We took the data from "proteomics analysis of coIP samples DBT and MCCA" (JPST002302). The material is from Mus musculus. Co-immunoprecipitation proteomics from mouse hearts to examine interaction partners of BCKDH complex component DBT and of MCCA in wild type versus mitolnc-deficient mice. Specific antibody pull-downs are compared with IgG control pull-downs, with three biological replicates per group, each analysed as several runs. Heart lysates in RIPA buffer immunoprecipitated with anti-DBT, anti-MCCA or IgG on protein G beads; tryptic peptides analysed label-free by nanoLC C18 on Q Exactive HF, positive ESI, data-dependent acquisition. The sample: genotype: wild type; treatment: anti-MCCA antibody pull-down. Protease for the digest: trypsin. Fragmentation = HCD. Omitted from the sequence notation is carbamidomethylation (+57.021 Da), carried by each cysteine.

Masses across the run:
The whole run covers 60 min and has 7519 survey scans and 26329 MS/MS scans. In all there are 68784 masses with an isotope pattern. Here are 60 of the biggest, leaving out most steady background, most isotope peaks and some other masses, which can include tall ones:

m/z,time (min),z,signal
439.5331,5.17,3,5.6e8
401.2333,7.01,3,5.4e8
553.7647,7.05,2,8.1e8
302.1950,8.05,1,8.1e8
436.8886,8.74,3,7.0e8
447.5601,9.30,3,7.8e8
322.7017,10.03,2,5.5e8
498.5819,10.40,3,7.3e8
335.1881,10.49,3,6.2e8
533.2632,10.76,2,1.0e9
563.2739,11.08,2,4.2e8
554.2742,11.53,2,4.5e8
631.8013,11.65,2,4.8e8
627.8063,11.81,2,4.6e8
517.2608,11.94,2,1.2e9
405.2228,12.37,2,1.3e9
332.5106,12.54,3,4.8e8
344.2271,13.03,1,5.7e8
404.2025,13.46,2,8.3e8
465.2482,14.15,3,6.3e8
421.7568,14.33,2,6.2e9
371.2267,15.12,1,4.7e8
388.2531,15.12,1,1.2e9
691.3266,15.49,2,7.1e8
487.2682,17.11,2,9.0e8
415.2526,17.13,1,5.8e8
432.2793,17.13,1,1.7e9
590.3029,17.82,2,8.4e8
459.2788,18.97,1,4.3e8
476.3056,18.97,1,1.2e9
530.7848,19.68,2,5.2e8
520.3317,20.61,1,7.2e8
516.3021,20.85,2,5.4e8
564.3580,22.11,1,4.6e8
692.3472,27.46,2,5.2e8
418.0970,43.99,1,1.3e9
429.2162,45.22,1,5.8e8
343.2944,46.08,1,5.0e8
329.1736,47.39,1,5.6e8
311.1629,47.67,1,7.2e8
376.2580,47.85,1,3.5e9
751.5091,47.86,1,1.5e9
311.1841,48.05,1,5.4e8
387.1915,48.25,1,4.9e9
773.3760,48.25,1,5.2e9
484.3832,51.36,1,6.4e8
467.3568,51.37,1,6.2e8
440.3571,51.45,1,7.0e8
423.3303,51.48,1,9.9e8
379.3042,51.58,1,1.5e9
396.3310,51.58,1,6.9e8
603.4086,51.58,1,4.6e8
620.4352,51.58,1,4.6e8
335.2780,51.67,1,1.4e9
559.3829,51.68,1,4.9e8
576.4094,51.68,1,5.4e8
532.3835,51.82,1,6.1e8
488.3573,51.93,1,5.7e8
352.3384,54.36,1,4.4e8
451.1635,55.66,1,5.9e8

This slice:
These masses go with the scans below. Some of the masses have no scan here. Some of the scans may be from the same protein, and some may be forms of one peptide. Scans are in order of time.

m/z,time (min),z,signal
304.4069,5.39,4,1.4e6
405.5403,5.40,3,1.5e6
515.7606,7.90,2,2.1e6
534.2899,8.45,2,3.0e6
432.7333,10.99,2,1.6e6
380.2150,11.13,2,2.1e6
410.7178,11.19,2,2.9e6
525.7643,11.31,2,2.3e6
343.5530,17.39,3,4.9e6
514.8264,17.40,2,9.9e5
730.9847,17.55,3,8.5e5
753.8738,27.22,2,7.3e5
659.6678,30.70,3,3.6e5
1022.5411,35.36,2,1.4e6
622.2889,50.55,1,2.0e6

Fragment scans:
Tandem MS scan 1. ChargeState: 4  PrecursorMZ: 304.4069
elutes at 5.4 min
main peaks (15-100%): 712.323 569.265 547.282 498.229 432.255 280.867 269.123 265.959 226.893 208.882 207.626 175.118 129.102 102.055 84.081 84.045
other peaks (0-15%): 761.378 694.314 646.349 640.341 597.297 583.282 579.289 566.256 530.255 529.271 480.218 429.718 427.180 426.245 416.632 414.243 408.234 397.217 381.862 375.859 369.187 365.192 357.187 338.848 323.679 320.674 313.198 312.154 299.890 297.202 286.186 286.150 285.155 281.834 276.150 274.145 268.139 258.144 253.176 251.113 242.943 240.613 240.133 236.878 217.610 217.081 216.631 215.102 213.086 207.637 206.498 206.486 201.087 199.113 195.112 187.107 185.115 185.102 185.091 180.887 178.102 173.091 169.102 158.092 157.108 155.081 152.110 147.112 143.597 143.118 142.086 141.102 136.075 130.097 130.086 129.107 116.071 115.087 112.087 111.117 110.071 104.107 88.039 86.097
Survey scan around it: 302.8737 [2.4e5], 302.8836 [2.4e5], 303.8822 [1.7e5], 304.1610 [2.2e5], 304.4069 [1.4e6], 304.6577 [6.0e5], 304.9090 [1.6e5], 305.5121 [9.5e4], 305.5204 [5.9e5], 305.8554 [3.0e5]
ID: AERPDVDEKR
Estimated confidence: very high
Runners-up: none
From: Cytoplasmic dynein 1 heavy chain 1 (Dync1h1, Q9JHU4)
Peak assignments: 84.045 immonium E-H2O | 84.081 immonium K-NH3 | 88.039 immonium D | 102.055 immonium E | 112.087 immonium R-NH3 | 143.597 y2-NH3++ | 152.110 y2++ | 157.108 y1-H2O | 158.092 y1-NH3 | 173.091 a2 | 175.118 y1 | 201.087 b2 | 207.626 y3-H2O++ | 216.631 y3++ | 274.145 y4++ | 286.186 y2-NH3 | 312.154 internal PDV | 323.679 y5++ | 338.848 y8+++ | 357.187 b3 | 369.187 internal RPD | 381.862 y9+++ | 414.243 y3-H2O | 427.180 internal PDVD | 429.718 y7++ | 432.255 y3 | 498.229 internal ERPD | 529.271 y4-H2O | 530.255 y4-NH3 | 547.282 y4 | 569.265 b5 | 646.349 y5 | 761.378 y6

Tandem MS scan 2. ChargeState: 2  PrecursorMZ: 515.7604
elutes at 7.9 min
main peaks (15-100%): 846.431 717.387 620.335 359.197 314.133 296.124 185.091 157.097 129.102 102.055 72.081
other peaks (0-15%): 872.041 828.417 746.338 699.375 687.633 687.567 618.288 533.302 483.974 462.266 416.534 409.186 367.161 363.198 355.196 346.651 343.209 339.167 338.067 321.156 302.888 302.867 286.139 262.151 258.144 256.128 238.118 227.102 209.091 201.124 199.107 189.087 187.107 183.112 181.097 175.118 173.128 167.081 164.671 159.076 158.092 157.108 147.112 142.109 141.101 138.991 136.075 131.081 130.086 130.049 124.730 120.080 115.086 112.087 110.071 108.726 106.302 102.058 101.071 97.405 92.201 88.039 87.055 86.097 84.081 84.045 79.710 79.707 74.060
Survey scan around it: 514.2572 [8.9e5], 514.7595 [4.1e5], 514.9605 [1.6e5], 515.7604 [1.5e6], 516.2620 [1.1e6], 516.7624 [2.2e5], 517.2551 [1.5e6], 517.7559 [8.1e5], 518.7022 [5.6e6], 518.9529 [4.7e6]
ID: SPEPSAVTSR
Estimated confidence: very high
Runners-up: none
From: Striated muscle-specific serine/threonine-protein kinase (Speg, Q62407)
Peak assignments: 72.081 immonium V | 74.060 immonium T | 84.045 immonium E-H2O | 102.055 immonium E | 112.087 immonium R-NH3 | 131.081 internal SA-CO | 157.097 a2 | 157.108 y1-H2O | 158.092 y1-NH3 | 159.076 internal SA | 167.081 b2-H2O | 173.128 internal VT-CO | 175.118 y1 | 183.112 internal VT-H2O | 185.091 b2 | 189.087 internal TS | 199.107 internal PE-CO | 201.124 internal VT | 209.091 internal PE-H2O | 227.102 internal PE | 238.118 internal PSA-H2O | 256.128 internal PSA | 258.144 internal SAV | 262.151 y2 | 286.139 a3 | 296.124 b3-H2O | 314.133 b3 | 355.196 internal PSAV | 359.197 y7++ | 363.198 y3 | 462.266 y4 | 533.302 y5 | 620.335 y6 | 699.375 y7-H2O | 717.387 y7 | 828.417 y8-H2O | 846.431 y8

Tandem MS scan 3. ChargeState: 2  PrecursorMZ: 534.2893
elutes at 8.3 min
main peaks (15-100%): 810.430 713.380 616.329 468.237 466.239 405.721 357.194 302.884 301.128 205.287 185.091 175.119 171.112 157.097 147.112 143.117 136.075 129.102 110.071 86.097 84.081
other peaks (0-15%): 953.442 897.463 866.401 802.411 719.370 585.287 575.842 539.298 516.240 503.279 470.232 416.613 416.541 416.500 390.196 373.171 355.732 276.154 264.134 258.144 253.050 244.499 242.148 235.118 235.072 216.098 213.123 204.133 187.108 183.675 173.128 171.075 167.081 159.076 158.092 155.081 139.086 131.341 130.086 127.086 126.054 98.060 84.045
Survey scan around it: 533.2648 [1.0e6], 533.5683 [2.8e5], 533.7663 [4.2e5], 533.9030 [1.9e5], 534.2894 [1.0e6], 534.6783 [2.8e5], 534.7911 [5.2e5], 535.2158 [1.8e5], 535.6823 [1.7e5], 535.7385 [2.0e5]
ID: VASPPPGVSEK
Estimated confidence: very high
Runners-up: none
From: Striated muscle-specific serine/threonine-protein kinase (Speg, Q62407)
Peak assignments: 84.045 immonium E-H2O | 84.081 immonium K-NH3 | 129.102 y1-H2O | 130.086 y1-NH3 | 143.117 a2 | 147.112 y1 | 171.112 b2 | 258.144 b3 | 276.154 y2 | 357.194 y7++ | 373.171 internal GVSE | 405.721 y8++ | 616.329 y6 | 713.380 y7 | 810.430 y8 | 897.463 y9

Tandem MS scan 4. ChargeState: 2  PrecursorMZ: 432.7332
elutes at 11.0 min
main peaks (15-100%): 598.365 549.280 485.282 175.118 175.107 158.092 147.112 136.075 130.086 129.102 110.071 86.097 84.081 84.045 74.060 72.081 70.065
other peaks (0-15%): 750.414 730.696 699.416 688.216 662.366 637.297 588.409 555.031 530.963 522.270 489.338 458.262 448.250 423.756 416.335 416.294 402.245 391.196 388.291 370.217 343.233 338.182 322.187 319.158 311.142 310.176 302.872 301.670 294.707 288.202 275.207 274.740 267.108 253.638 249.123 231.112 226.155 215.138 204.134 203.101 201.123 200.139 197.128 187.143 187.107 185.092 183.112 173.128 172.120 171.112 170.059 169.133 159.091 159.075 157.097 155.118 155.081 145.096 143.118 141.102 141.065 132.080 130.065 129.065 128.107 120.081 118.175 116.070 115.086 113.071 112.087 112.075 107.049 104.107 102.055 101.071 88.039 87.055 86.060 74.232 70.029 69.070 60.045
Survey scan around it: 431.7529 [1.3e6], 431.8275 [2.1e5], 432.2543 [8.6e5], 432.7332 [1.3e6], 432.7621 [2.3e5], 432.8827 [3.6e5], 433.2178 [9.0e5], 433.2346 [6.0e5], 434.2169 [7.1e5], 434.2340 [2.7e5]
ID: TTLM[+15.9949]NIR
Estimated confidence: very high
Runners-up: none
From: Striated muscle-specific serine/threonine-protein kinase (Speg, Q62407)
Peak assignments: 74.060 a1 | 86.097 immonium L/I | 87.055 immonium N | 112.087 immonium R-NH3 | 158.092 y1-NH3 | 175.107 a2 | 175.118 y1 | 185.092 b2-H2O | 203.101 b2 | 288.202 y2 | 402.245 y3 | 485.282 y4-CH4SO | 549.280 y4 | 598.365 y5-CH4SO | 662.366 y5 | 699.416 y6-CH4SO

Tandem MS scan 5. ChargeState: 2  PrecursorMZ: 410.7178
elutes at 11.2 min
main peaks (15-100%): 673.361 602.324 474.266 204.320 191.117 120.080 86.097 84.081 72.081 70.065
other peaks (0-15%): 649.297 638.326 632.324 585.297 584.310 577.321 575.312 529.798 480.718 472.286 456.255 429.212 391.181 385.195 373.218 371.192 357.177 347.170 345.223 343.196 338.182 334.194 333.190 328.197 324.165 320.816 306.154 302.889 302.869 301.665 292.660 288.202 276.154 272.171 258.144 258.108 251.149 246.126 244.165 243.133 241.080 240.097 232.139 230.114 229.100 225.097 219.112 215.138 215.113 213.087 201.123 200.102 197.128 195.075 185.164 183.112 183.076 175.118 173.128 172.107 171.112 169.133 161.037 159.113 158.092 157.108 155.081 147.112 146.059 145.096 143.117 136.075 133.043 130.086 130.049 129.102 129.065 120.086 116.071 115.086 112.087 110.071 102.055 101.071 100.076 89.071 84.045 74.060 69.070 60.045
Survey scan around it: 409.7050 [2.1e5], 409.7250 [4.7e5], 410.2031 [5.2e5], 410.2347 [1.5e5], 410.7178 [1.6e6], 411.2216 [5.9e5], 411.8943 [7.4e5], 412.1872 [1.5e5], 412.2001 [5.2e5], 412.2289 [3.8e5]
ID: FAQELGR
Estimated confidence: very high
Runners-up: none
From: Striated muscle-specific serine/threonine-protein kinase (Speg, Q62407)
Peak assignments: 84.045 immonium E-H2O | 86.097 immonium L/I | 101.071 immonium Q | 102.055 immonium E | 112.087 immonium R-NH3 | 120.080 immonium F | 143.117 internal LG-CO | 157.108 y1-H2O | 158.092 y1-NH3 | 171.112 internal LG | 172.107 internal AQ-CO | 175.118 y1 | 191.117 a2 | 200.102 internal AQ | 215.113 y2-NH3 | 215.138 internal EL-CO | 219.112 b2 | 230.114 internal QE-CO | 232.139 y2 | 240.097 internal QE-H2O | 243.133 internal EL | 258.108 internal QE | 292.660 y5-H2O++ | 301.665 y5++ | 328.197 y3-NH3 | 345.223 y3 | 347.170 b3 | 371.192 internal QEL | 456.255 y4-H2O | 474.266 y4 | 584.310 y5-H2O | 585.297 y5-NH3 | 602.324 y5 | 673.361 y6

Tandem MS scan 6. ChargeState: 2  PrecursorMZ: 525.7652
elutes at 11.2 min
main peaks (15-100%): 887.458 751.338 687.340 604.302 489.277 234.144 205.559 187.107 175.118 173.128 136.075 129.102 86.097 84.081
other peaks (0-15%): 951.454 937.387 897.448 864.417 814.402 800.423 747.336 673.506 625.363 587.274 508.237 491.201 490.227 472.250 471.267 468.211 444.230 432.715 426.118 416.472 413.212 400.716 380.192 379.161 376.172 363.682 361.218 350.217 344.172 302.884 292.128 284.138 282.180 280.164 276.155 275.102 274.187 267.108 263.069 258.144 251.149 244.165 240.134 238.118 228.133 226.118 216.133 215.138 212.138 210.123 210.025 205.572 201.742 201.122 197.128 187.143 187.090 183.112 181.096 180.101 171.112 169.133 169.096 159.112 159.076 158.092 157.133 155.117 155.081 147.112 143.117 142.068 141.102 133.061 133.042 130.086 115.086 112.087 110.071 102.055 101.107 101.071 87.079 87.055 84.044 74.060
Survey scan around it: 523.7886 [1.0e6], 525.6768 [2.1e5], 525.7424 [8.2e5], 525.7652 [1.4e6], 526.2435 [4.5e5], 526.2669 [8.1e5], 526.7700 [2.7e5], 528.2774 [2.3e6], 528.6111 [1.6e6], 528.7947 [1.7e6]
ID: VSLM[+15.9949]DQSVR
Estimated confidence: very high
Runners-up: none
From: Striated muscle-specific serine/threonine-protein kinase (Speg, Q62407)
Peak assignments: 84.044 immonium Q-NH3 | 86.097 immonium L/I | 101.071 immonium Q | 112.087 immonium R-NH3 | 158.092 y1-NH3 | 159.112 a2 | 169.096 b2-H2O | 175.118 y1 | 187.107 b2 | 274.187 y2 | 282.180 b3-H2O | 344.172 y6-CH4SO++ | 361.218 y3 | 376.172 y6++ | 400.716 y7-CH4SO++ | 432.715 y7++ | 471.267 y4-H2O | 472.250 y4-NH3 | 489.277 y4 | 587.274 y5-NH3 | 604.302 y5 | 687.340 y6-CH4SO | 751.338 y6 | 800.423 y7-CH4SO | 864.417 y7 | 887.458 y8-CH4SO | 951.454 y8

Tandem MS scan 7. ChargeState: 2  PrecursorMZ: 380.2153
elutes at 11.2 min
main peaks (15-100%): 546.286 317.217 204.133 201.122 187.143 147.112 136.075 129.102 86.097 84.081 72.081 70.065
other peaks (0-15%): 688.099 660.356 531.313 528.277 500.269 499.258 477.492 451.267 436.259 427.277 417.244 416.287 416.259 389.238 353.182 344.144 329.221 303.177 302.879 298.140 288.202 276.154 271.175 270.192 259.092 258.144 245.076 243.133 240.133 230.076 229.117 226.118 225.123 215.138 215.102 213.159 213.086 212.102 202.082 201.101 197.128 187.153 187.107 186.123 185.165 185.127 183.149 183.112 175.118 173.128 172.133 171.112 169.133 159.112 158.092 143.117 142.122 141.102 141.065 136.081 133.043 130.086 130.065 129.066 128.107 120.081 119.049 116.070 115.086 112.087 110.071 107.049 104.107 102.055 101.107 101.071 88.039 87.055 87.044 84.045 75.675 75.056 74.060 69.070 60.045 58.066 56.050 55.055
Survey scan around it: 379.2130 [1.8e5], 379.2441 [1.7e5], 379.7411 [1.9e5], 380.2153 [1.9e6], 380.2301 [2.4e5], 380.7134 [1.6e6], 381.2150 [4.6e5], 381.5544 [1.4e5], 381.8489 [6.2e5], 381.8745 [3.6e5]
ID: VEDVLGK
Estimated confidence: very high
Runners-up: none
From: Cytoplasmic dynein 1 heavy chain 1 (Dync1h1, Q9JHU4)
Peak assignments: 72.081 immonium V | 84.045 immonium E-H2O | 84.081 immonium K-NH3 | 86.097 immonium L/I | 88.039 immonium D | 101.107 immonium K | 102.055 immonium E | 129.102 y1-H2O | 130.086 y1-NH3 | 143.117 internal LG-CO | 147.112 y1 | 171.112 internal LG | 185.165 internal VL-CO | 186.123 y2-H2O | 187.107 y2-NH3 | 201.122 a2 | 204.133 y2 | 213.159 internal VL | 215.102 internal DV | 229.117 b2 | 245.076 internal ED | 317.217 y3 | 344.144 b3 | 416.287 y4 | 531.313 y5 | 660.356 y6

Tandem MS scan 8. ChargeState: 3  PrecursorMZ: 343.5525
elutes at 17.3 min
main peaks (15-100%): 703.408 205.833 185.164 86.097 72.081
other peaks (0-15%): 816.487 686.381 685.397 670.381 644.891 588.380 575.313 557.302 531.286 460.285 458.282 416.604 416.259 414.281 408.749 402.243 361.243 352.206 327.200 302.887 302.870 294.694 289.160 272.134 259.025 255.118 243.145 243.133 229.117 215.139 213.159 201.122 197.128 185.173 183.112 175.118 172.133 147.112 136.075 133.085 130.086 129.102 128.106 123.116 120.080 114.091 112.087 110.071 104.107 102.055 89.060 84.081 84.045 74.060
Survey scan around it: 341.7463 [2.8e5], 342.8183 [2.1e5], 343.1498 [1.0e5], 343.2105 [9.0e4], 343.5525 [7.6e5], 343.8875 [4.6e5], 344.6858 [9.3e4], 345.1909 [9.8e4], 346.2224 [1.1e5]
ID: LVLDKEAIK
Estimated confidence: high
Runners-up: none
From: Dynein axonemal heavy chain 7 (Dnah7a, E9Q0T8)
Peak assignments: 72.081 immonium V | 74.060 y1++ | 84.045 immonium E-H2O | 84.081 immonium K-NH3 | 86.097 immonium L/I | 102.055 immonium E | 129.102 y1-H2O | 130.086 y1-NH3 | 147.112 y1 | 185.164 a2 | 213.159 b2 | 294.694 y5++ | 352.206 y6++ | 408.749 y7++ | 458.282 y8++ | 460.285 y4 | 588.380 y5 | 685.397 y6-H2O | 686.381 y6-NH3 | 703.408 y6 | 816.487 y7

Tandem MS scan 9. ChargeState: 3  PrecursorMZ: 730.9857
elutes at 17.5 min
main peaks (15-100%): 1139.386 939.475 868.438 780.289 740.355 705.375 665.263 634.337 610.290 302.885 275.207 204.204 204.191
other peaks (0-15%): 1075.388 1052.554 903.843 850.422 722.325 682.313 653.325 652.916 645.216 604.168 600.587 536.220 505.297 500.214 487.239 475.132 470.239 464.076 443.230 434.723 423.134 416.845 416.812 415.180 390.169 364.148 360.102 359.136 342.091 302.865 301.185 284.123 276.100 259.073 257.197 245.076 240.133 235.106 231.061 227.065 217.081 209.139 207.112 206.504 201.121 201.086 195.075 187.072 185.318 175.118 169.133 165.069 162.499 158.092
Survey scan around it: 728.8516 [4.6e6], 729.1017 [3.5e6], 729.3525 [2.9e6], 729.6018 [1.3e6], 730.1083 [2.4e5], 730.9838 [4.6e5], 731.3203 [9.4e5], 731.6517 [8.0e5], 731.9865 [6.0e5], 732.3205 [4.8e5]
ID: M[+15.9949]QM[+15.9949]LEDEDDLAYAETEKK
Estimated confidence: very high
Runners-up: none
From: Cytoplasmic dynein 1 heavy chain 1 (Dync1h1, Q9JHU4)
Peak assignments: 201.086 internal AE | 207.112 internal AY-CO | 217.081 internal ED-CO | 227.065 internal ED-H2O | 231.061 internal DD | 235.106 internal AY | 245.076 internal ED | 257.197 y2-H2O | 259.073 b2-NH3 | 275.207 y2 | 276.100 b2 | 342.091 internal DED-H2O | 359.136 b3-CH4SO | 360.102 internal DED | 364.148 internal YAE | 390.169 internal M[+15.9949]LE | 415.180 internal DDLA | 423.134 b3 | 434.723 y7++ | 470.239 y8++ | 475.132 internal DEDD | 505.297 y4 | 536.220 b4 | 634.337 y5 | 665.263 b5 | 705.375 y6 | 780.289 b6 | 850.422 y7-H2O | 868.438 y7 | 939.475 y8 | 1052.554 y9 | 1075.388 b9-CH4SO | 1139.386 b9

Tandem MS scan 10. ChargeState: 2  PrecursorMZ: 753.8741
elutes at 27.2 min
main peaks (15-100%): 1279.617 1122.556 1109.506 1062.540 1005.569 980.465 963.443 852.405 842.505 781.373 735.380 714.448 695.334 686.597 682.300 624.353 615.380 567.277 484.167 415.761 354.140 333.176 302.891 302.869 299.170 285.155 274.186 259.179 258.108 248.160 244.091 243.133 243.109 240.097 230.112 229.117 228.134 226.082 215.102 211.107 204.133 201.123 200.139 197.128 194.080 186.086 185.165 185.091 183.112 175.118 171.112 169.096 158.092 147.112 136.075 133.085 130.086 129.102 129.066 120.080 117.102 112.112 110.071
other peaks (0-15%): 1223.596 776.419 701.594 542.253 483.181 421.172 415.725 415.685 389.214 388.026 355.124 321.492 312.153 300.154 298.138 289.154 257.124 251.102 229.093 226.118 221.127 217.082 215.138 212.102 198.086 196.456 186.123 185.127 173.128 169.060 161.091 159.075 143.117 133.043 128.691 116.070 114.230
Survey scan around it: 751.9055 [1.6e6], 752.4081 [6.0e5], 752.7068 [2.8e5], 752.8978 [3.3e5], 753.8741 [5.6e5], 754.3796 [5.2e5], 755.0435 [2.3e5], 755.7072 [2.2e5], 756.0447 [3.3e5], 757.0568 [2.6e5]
ID: VQGLEQAVDSFEGK
Estimated confidence: very high
Runners-up: none
From: BAG family molecular chaperone regulator 3 (Bag3, Q9JLV1)
Peak assignments: 120.080 immonium F | 129.102 y1-H2O | 130.086 y1-NH3 | 147.112 y1 | 186.123 y2-H2O | 200.139 a2 | 204.133 y2 | 211.107 b2-NH3 | 228.134 b2 | 285.155 b3 | 299.170 internal QGL | 300.154 internal GLE | 333.176 y3 | 421.172 internal SFEG | 567.277 y5 | 682.300 y6 | 695.334 y13-H2O++ | 781.373 y7 | 852.405 y8 | 963.443 y9-NH3 | 980.465 y9 | 1109.506 y10 | 1279.617 y12

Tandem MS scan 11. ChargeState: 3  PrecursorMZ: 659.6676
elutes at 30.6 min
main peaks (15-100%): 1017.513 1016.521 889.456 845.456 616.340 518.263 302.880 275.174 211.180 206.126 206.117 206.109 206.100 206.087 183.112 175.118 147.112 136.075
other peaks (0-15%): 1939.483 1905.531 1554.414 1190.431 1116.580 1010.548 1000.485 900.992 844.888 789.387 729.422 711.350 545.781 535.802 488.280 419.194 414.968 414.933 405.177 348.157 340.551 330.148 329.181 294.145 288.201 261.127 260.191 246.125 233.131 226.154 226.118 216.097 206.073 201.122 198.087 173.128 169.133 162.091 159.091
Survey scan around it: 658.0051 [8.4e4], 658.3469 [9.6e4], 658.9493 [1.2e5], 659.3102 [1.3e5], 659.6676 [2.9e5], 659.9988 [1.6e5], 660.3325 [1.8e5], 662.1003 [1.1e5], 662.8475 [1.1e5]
ID: M[+15.9949]LSAVSQQVQCIQEALR
Estimated confidence: very high
Runners-up: none
From: Cytoplasmic dynein 1 heavy chain 1 (Dync1h1, Q9JHU4)
Peak assignments: 175.118 y1 | 233.131 a2 | 261.127 b2 | 288.201 y2 | 330.148 b3-H2O | 348.157 b3 | 419.194 b4 | 488.280 y4 | 518.263 b5 | 616.340 y5 | 729.422 y6 | 889.456 y7 | 1000.485 y8-NH3 | 1017.513 y8 | 1116.580 y9

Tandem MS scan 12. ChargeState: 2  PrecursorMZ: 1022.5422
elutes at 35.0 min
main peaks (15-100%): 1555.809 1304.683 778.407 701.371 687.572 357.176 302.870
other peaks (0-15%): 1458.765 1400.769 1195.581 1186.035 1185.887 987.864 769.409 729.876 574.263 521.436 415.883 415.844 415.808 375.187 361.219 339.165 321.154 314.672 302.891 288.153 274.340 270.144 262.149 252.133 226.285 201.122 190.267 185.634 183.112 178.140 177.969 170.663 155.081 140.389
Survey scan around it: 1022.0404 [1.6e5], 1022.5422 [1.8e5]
ID: none found
Some peaks fit a peptide that may have been co-isolated: SSISIPGPPETLQIFDVSR (2+, m/z 1022.04): 262.149 y2 | 288.153 b3 | 361.219 y3 | 375.187 b4 | 1304.683 y11 | 1458.765 y13 | 1555.809 y14

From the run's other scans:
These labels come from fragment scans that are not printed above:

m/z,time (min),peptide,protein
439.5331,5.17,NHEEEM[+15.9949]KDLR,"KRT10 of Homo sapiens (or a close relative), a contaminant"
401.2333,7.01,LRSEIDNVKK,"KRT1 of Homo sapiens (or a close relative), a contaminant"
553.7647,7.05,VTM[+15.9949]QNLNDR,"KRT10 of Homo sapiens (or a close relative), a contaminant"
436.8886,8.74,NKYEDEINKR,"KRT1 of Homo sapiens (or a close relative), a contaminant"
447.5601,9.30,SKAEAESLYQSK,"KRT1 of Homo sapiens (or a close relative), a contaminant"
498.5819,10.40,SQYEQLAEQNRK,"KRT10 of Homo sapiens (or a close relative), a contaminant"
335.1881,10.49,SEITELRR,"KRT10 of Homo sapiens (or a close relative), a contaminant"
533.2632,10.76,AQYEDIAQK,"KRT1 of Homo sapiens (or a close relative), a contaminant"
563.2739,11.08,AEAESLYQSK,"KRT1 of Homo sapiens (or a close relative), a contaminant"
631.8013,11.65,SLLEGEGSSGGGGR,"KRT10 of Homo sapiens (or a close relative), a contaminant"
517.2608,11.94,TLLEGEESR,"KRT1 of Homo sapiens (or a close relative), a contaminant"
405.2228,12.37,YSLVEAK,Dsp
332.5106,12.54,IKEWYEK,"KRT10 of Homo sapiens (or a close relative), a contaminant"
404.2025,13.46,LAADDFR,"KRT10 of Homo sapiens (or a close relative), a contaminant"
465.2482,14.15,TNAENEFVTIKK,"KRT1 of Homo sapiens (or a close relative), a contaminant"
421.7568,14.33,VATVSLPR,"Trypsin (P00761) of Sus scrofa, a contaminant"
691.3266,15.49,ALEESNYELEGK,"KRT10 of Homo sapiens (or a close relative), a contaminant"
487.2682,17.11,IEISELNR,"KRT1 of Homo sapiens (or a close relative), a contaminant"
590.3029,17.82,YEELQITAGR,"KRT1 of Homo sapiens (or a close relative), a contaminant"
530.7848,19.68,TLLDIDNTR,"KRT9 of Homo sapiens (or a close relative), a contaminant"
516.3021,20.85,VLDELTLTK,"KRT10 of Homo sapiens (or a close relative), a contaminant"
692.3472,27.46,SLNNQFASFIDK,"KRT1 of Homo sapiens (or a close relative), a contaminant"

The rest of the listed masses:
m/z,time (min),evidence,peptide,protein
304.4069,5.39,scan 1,AERPDVDEKR,Dync1h1
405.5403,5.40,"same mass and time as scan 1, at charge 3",AERPDVDEKR,Dync1h1
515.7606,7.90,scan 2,SPEPSAVTSR,Speg
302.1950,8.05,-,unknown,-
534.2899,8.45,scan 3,VASPPPGVSEK,Speg
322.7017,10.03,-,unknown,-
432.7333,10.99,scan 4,TTLM[+15.9949]NIR,Speg
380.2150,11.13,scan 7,VEDVLGK,Dync1h1
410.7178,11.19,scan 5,FAQELGR,Speg
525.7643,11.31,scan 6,VSLM[+15.9949]DQSVR,Speg
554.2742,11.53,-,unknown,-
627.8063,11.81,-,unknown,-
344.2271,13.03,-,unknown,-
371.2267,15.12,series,"probably a PEG-type polymer or detergent, one of a series with steps of C2H4O",-
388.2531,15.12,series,"probably a PEG-type polymer or detergent, one of a series with steps of C2H4O",-
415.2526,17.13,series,"probably a PEG-type polymer or detergent, one of a series with steps of C2H4O",-
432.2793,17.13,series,"probably a PEG-type polymer or detergent, one of a series with steps of C2H4O",-
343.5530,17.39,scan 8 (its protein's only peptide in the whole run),LVLDKEAIK,Dnah7a (rests on one peptide)
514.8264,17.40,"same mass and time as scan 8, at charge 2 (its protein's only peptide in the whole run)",LVLDKEAIK,Dnah7a (rests on one peptide)
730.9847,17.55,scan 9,M[+15.9949]QM[+15.9949]LEDEDDLAYAETEKK,Dync1h1
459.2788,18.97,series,"probably a PEG-type polymer or detergent, one of a series with steps of C2H4O",-
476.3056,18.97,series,"probably a PEG-type polymer or detergent, one of a series with steps of C2H4O",-
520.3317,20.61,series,"probably a PEG-type polymer or detergent, one of a series with steps of C2H4O",-
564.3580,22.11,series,"probably a PEG-type polymer or detergent, one of a series with steps of C2H4O",-
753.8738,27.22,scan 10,VQGLEQAVDSFEGK,Bag3
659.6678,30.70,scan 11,M[+15.9949]LSAVSQQVQCIQEALR,Dync1h1
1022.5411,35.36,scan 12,unknown,-
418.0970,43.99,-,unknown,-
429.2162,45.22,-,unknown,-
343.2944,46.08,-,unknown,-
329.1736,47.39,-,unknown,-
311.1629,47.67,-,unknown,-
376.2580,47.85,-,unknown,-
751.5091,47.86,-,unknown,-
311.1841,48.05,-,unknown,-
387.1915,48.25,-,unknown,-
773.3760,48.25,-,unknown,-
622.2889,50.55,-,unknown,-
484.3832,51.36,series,"probably a PEG-type polymer or detergent, one of a series with steps of C2H4O",-
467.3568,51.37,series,"probably a PEG-type polymer or detergent, one of a series with steps of C2H4O",-
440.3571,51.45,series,"probably a PEG-type polymer or detergent, one of a series with steps of C2H4O",-
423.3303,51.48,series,"probably a PEG-type polymer or detergent, one of a series with steps of C2H4O",-
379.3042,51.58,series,"probably a PEG-type polymer or detergent, one of a series with steps of C2H4O",-
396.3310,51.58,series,"probably a PEG-type polymer or detergent, one of a series with steps of C2H4O",-
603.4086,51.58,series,"probably a PEG-type polymer or detergent, one of a series with steps of C2H4O",-
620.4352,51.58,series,"probably a PEG-type polymer or detergent, one of a series with steps of C2H4O",-
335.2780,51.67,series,"probably a PEG-type polymer or detergent, one of a series with steps of C2H4O",-
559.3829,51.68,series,"probably a PEG-type polymer or detergent, one of a series with steps of C2H4O",-
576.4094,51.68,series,"probably a PEG-type polymer or detergent, one of a series with steps of C2H4O",-
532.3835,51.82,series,"probably a PEG-type polymer or detergent, one of a series with steps of C2H4O",-
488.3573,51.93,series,"probably a PEG-type polymer or detergent, one of a series with steps of C2H4O",-
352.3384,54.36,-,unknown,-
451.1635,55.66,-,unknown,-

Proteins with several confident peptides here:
- Scans 1, 7, 9 and 11: 4 peptides of Cytoplasmic dynein 1 heavy chain 1 (Dync1h1, Q9JHU4). These scans cover residues 663-669, 1965-1981, 3717-3726 and 4344-4361 of its 4644 residues.
- Scans 2, 3, 4, 5 and 6: 5 peptides of Striated muscle-specific serine/threonine-protein kinase (Speg, Q62407). These scans cover residues 499-505, 878-886, 1809-1815, 2196-2205 and 2286-2296 of its 3262 residues.